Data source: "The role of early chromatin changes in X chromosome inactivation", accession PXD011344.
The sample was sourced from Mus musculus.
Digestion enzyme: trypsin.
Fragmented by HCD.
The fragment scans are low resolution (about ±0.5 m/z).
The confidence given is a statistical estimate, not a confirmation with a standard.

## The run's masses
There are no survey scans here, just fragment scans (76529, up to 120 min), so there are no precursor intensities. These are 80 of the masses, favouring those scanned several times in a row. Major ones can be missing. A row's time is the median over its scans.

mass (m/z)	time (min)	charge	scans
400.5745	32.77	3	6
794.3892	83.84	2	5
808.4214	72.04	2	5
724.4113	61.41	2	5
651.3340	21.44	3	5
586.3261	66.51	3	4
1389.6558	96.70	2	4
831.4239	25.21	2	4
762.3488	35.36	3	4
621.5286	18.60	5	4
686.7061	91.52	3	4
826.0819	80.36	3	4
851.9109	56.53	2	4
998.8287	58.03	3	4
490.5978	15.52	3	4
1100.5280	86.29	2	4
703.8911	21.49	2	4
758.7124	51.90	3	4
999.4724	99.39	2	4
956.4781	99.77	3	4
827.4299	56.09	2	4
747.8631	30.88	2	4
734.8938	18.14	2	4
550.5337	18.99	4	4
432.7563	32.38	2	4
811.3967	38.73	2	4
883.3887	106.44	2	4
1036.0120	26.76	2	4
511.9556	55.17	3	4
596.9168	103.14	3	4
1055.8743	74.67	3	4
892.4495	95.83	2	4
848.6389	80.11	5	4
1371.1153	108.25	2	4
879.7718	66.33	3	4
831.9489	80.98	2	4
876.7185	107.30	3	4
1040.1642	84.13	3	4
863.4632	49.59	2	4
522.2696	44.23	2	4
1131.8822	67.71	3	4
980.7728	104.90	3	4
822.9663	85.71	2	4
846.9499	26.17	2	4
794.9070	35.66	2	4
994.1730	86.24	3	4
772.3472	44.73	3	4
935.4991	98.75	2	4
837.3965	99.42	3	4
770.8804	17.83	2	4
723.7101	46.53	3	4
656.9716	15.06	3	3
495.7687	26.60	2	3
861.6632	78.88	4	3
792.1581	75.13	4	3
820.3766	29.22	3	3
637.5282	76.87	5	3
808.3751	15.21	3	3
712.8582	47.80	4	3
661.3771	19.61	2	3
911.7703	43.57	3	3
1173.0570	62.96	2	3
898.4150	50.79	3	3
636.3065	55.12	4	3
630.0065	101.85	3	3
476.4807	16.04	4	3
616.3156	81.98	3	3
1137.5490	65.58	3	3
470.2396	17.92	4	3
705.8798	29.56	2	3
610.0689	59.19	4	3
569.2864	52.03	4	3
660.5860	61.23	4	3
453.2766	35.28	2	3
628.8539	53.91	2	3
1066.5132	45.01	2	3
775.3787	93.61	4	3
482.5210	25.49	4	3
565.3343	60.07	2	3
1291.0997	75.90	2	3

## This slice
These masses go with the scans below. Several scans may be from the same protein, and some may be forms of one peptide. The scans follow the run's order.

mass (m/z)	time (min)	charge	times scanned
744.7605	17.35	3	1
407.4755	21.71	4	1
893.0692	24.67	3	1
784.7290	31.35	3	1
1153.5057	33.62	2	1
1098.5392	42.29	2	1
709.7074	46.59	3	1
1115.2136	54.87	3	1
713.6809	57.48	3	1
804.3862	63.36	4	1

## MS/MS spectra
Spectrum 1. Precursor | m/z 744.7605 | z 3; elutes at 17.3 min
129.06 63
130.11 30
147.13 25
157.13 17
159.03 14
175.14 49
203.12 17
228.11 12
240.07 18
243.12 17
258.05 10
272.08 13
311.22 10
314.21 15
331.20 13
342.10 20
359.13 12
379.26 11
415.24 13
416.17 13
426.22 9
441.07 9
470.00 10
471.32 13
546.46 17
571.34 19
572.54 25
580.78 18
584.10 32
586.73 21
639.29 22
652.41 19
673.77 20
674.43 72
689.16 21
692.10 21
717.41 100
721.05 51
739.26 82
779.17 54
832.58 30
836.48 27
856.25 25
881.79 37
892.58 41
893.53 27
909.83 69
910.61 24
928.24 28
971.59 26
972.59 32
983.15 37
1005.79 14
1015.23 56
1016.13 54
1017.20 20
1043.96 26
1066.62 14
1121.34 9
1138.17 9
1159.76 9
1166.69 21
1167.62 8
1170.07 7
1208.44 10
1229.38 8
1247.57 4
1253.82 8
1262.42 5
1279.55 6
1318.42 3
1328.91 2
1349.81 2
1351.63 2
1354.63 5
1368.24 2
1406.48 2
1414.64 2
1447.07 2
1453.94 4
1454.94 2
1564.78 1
Proposed peptides:
1. KGKTPPVAVTSPITHTAQSALK [99%]
Protein: Neuron navigator 1 (Nav1, Q8CH77)
Peak labels: 147.13 -> y1, 331.20 -> y3, 546.46 -> y5, 1166.69 -> y11, 584.10 -> y11++, 1253.82 -> y12, 1354.63 -> y13, 1453.94 -> y14, 909.83 -> y18++, 314.21 -> b3, 415.24 -> b4, 1066.62 -> b11, 639.29 -> b13++, 129.06 -> y1-H2O, 243.12 -> y2-NH3, 1015.23 -> y20-H2O++, 1349.81 -> a14, 1167.62 -> y11 isotope, 1454.94 -> y14 isotope

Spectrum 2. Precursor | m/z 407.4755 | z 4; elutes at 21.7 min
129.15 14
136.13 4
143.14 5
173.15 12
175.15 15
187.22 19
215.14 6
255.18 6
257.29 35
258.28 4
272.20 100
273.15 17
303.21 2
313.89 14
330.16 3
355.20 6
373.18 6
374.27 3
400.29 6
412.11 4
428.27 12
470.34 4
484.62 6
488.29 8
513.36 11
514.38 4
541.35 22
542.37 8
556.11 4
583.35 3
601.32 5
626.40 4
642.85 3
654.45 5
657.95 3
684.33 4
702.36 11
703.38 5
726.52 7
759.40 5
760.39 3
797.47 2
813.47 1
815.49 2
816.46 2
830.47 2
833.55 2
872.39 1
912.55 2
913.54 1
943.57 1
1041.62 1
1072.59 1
Proposed peptides:
1. GQLTNIVSPTAATTPR [99%]
Protein: Neuron navigator 1 (Nav1, Q8CH77)
Peak labels: 175.15 -> y1, 272.20 -> y2, 373.18 -> y3, 187.22 -> y3++, 400.29 -> b4, 726.52 -> b7, 813.47 -> b8, 255.18 -> y2-NH3, 355.20 -> y3-H2O

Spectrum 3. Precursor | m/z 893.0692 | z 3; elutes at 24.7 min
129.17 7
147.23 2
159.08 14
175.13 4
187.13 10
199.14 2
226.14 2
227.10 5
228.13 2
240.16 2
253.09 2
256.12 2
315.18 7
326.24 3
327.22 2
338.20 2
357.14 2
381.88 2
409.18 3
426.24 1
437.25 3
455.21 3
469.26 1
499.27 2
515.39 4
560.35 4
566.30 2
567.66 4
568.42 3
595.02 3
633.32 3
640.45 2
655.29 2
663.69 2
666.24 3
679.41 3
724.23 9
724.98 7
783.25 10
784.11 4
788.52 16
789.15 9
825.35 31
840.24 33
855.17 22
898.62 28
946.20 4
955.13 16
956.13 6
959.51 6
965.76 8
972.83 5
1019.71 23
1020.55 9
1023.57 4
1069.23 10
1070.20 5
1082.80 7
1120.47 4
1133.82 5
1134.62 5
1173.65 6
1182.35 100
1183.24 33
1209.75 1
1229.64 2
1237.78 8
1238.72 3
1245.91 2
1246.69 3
Proposed peptides:
1. SVQPEVELSGGSGSGGDEGADESRGASR [90%]
Protein: Neuron navigator 1 (Nav1, Q8CH77)
Peak labels: 175.13 -> y1, 633.32 -> y6, 1134.62 -> y11, 855.17 -> y19++, 898.62 -> y20++, 955.13 -> y21++, 1019.71 -> y22++, 1069.23 -> y23++, 1133.82 -> y24++, 1182.35 -> y25++, 788.52 -> y25+++, 187.13 -> b2, 825.35 -> y26-H2O+++, 159.08 -> a2

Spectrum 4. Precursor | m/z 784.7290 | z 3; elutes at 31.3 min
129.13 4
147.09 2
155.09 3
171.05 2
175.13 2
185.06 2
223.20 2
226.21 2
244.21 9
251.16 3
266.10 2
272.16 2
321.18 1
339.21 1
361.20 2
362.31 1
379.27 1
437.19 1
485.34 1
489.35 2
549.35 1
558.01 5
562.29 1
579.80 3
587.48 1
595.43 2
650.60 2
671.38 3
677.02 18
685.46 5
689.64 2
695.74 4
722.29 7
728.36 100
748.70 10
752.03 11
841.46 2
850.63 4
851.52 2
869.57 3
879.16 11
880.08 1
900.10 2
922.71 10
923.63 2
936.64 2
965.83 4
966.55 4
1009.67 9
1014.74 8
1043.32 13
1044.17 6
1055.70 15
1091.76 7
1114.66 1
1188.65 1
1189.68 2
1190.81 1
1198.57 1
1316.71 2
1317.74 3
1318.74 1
Proposed peptides:
1. VAPGPSSGCTPGQVPGSSALSSPRR [99%]
Protein: Neuron navigator 1 (Nav1, Q8CH77)
Peak labels: 175.13 -> y1, 558.01 -> y11++, 671.38 -> y13++, 748.70 -> y15++, 850.63 -> y17++, 879.16 -> y18++, 922.71 -> y19++, 965.83 -> y20++, 1014.74 -> y21++, 677.02 -> y21+++, 1043.32 -> y22++, 695.74 -> y22+++, 1091.76 -> y23++, 728.36 -> y23+++, 752.03 -> y24+++, 1317.74 -> b15-H2O, 1318.74 -> b15-H2O isotope

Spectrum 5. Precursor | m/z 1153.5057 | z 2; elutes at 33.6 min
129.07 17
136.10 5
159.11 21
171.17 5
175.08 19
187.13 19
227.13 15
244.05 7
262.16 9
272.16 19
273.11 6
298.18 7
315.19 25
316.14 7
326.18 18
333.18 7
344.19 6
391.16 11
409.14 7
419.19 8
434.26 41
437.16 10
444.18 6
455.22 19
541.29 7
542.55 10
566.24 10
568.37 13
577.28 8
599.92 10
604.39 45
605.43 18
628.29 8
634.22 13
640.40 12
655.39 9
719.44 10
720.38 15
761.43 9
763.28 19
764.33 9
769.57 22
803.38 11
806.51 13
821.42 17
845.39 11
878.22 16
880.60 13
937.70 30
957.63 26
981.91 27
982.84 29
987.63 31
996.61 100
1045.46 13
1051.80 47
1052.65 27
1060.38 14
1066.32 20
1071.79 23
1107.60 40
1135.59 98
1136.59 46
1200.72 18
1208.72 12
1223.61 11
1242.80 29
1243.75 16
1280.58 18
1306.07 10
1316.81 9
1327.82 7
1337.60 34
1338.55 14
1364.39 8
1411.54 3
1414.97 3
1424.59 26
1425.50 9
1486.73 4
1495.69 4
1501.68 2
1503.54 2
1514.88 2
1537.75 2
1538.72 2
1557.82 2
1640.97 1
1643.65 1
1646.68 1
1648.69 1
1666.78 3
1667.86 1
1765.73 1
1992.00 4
Compared with scan 3, the neutral mass is about 371.19 Da lighter. Recurring here: scan 3's b2 and y1. Moved by the same mass, divided by the ion's charge: scan 3's y6 to 262.16 (y2 here), y11 to 763.28 (y7 here), y25++ to 996.61 (y21++ here).
Proposed peptides:
1. SVQPEVELSGGSGSGGDEGADESR [99%]
Protein: Neuron navigator 1 (Nav1, Q8CH77)
Peak labels: 175.08 -> y1, 262.16 -> y2, 391.16 -> y3, 577.28 -> y5, 634.22 -> y6, 763.28 -> y7, 1223.61 -> y13, 1280.58 -> y14, 1337.60 -> y15, 1424.59 -> y16, 1537.75 -> y17, 1666.78 -> y18, 1765.73 -> y19, 1992.00 -> y21, 996.61 -> y21++, 187.13 -> b2, 315.19 -> b3, 541.29 -> b5, 640.40 -> b6, 244.05 -> y2-H2O, 1648.69 -> y18-H2O, 987.63 -> y21-H2O++, 298.18 -> b3-NH3, 1411.54 -> b16-NH3, 159.11 -> a2, 769.57 -> y17++ or b7, 764.33 -> y7 isotope, 1338.55 -> y15 isotope, 1425.50 -> y16 isotope, 1538.72 -> y17 isotope, 1667.86 -> y18 isotope

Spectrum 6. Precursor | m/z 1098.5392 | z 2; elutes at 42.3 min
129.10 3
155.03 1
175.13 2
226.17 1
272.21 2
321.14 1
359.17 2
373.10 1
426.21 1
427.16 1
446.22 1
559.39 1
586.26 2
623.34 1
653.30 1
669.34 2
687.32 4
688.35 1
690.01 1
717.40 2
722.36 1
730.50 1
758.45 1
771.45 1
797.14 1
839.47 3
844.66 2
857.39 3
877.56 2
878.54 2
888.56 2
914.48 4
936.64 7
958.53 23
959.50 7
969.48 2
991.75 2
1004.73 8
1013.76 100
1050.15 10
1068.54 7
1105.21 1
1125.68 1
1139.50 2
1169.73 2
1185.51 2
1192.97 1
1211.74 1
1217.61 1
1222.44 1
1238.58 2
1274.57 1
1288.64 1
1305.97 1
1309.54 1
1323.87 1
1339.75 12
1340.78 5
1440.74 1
Relative to scan 4, this peptide measures about 156.10 Da lighter. Shared peaks include scan 4's y1. Moved by the same mass, divided by the ion's charge: scan 4's y21++ to 936.64 (y20++ here), y23++ to 1013.76 (y22++ here).
Proposed peptides:
1. VAPGPSSGCTPGQVPGSSALSSPR [99%]
Protein: Neuron navigator 1 (Nav1, Q8CH77)
Peak labels: 175.13 -> y1, 272.21 -> y2, 359.17 -> y3, 446.22 -> y4, 717.40 -> y7, 958.53 -> y10, 1339.75 -> y14, 936.64 -> y20++, 1013.76 -> y22++, 857.39 -> b10, 1139.50 -> b13, 1238.58 -> b14, 1004.73 -> y22-H2O++, 839.47 -> b10-H2O, 959.50 -> y10 isotope, 1340.78 -> y14 isotope

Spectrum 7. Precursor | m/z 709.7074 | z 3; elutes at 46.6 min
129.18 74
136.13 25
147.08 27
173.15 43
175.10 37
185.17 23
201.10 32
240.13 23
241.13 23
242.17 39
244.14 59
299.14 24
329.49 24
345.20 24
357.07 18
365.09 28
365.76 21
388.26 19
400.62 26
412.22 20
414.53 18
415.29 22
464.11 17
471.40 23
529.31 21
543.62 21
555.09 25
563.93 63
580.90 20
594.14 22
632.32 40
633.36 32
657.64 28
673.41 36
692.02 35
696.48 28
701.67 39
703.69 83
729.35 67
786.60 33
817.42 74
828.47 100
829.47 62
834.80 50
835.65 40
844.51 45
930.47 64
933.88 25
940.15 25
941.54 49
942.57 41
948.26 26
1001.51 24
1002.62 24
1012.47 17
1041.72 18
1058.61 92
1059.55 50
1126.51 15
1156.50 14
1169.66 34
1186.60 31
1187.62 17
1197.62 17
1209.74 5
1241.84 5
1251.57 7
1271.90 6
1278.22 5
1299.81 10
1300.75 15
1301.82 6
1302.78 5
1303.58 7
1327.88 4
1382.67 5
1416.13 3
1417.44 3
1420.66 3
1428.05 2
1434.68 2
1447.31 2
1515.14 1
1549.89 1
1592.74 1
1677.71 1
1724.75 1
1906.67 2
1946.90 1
Proposed peptides:
1. KNSEAQAVIQGALNASEATPK [99%]
Protein: Neuron navigator 1 (Nav1, Q8CH77)
Peak labels: 147.08 -> y1, 244.14 -> y2, 345.20 -> y3, 173.15 -> y3++, 632.32 -> y6, 817.42 -> y8, 930.47 -> y9, 1001.51 -> y10, 1058.61 -> y11, 1186.60 -> y12, 594.14 -> y12++, 1299.81 -> y13, 834.80 -> y17++, 729.35 -> b7, 365.09 -> b7++, 828.47 -> b8, 941.54 -> b9, 471.40 -> b9++, 1126.51 -> b11, 563.93 -> b11++, 1197.62 -> b12, 129.18 -> y1-H2O, 555.09 -> b11-H2O++, 703.69 -> p-H2O+++, 829.47 -> b8 isotope, 1059.55 -> y11 isotope, 1187.62 -> y12 isotope

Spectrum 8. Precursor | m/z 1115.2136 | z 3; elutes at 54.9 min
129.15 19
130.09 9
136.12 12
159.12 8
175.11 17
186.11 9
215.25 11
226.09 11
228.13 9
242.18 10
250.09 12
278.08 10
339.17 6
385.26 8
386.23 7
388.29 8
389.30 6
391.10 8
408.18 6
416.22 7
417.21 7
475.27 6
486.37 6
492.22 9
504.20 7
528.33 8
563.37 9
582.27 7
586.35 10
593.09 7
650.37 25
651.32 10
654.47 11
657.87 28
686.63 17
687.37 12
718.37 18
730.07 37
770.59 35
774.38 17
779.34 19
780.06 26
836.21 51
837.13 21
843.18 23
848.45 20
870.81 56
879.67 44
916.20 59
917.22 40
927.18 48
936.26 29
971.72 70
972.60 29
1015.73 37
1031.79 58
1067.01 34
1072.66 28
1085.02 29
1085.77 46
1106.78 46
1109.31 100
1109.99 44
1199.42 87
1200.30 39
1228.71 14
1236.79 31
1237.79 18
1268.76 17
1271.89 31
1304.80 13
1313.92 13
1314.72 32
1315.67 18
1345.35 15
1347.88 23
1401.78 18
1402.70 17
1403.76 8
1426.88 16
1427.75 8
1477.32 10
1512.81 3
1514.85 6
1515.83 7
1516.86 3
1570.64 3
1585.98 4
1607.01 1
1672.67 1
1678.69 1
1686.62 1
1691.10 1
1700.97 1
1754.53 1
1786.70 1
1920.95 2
Proposed peptides:
1. SGSFRDPTDDVHGSVLSLASSASSTYSSQIRK as its M+1 isotope [85%]
Protein: a variant or close relative of Neuron navigator 1 (Nav1, Q8CH77)
Peak labels: 416.22 -> y3, 718.37 -> y6, 1314.72 -> y12, 1401.78 -> y13, 1585.98 -> y15, 1067.01 -> y30+++, 650.37 -> b6, 848.45 -> b8, 686.63 -> b13++, 779.34 -> b15++, 836.21 -> b16++, 879.67 -> b17++, 936.26 -> b18++, 971.72 -> b19++, 129.15 -> y1-H2O, 927.18 -> b18-H2O++, 1085.02 -> b22-H2O++, 657.87 -> b12++ or y12++, 730.07 -> b14++ or b22+++, 1109.31 -> p-H2O+++, 136.12 -> imm. Y, 651.32 -> b6 isotope, 1315.67 -> y12 isotope, 1402.70 -> y13 isotope

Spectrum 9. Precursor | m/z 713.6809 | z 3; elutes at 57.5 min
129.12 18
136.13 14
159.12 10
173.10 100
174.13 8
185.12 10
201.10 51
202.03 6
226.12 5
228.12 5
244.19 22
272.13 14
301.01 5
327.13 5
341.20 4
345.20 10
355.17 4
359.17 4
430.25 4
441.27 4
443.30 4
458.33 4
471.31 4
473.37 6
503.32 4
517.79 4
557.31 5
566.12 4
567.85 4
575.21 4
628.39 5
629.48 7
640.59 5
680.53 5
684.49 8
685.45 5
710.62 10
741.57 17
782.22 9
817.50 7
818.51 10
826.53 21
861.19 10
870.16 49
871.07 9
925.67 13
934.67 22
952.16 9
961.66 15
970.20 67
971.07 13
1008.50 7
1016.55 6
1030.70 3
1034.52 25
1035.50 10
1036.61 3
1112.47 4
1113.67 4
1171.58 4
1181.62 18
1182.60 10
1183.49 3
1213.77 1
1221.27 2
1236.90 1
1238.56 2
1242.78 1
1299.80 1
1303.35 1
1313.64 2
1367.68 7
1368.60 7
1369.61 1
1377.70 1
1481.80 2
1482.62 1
Proposed peptides:
1. SLAESGLNWFSESEEKTPK [99%]
Protein: Neuron navigator 1 (Nav1, Q8CH77)
Peak labels: 244.19 -> y2, 345.20 -> y3, 473.37 -> y4, 818.51 -> y7, 1034.52 -> y9, 517.79 -> y9++, 1181.62 -> y10, 1367.68 -> y11, 684.49 -> y11++, 1481.80 -> y12, 741.57 -> y12++, 826.53 -> y14++, 870.16 -> y15++, 934.67 -> y16++, 970.20 -> y17++, 201.10 -> b2, 272.13 -> b3, 129.12 -> y1-H2O, 226.12 -> y2-H2O, 327.13 -> y3-H2O, 1016.55 -> y9-H2O, 817.50 -> y14-H2O++, 925.67 -> y16-H2O++, 173.10 -> a2, 159.12 -> imm. W, 1035.50 -> y9 isotope, 1182.60 -> y10 isotope, 1368.60 -> y11 isotope, 1482.62 -> y12 isotope

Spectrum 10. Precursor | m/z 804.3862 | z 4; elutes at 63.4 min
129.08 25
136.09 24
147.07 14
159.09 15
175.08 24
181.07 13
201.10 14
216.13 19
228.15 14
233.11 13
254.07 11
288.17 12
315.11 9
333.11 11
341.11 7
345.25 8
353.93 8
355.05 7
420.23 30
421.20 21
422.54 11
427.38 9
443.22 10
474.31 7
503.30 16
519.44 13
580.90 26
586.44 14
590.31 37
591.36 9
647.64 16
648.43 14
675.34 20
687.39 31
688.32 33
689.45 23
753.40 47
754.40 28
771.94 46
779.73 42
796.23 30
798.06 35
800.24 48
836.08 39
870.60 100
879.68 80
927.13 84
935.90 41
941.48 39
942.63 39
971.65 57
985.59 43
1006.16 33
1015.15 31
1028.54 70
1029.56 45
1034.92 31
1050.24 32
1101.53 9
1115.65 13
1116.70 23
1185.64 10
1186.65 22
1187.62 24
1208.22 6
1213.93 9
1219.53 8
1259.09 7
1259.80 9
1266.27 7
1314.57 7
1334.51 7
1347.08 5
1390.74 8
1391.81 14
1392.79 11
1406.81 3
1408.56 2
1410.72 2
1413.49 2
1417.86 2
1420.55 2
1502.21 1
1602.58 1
Proposed peptides:
1. SGSFRDPTDDVHGSVLSLASSASSTYSSQIR [99%]
Protein: a variant or close relative of Neuron navigator 1 (Nav1, Q8CH77)
Peak labels: 175.08 -> y1, 288.17 -> y2, 503.30 -> y4, 590.31 -> y5, 753.40 -> y6, 941.48 -> y8, 1028.54 -> y9, 1186.65 -> y11, 1314.57 -> b12, 779.73 -> b15++, 836.08 -> b16++, 879.68 -> b17++, 935.90 -> b18++, 971.65 -> b19++, 1015.15 -> b20++, 927.13 -> b18-H2O++, 1006.16 -> b20-H2O++, 800.24 -> p-H2O++++, 136.09 -> imm. Y, 591.36 -> y5 isotope, 754.40 -> y6 isotope, 1029.56 -> y9 isotope

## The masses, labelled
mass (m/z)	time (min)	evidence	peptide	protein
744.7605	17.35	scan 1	KGKTPPVAVTSPITHTAQSALK	Nav1
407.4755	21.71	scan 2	GQLTNIVSPTAATTPR	Nav1
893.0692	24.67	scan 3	SVQPEVELSGGSGSGGDEGADESRGASR	Nav1
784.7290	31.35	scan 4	VAPGPSSGCTPGQVPGSSALSSPRR	Nav1
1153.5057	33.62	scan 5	SVQPEVELSGGSGSGGDEGADESR	Nav1
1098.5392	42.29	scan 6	VAPGPSSGCTPGQVPGSSALSSPR	Nav1
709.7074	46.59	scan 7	KNSEAQAVIQGALNASEATPK	Nav1
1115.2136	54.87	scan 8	SGSFRDPTDDVHGSVLSLASSASSTYSSQIRK as its M+1 isotope	a variant or close relative of Nav1
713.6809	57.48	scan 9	SLAESGLNWFSESEEKTPK	Nav1
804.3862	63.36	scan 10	SGSFRDPTDDVHGSVLSLASSASSTYSSQIR	a variant or close relative of Nav1

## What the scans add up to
- Scans 1, 2, 3, 4, 5, 6, 7, 8, 9 and 10: 10 peptides of Neuron navigator 1 (Nav1, Q8CH77) or of its close relatives.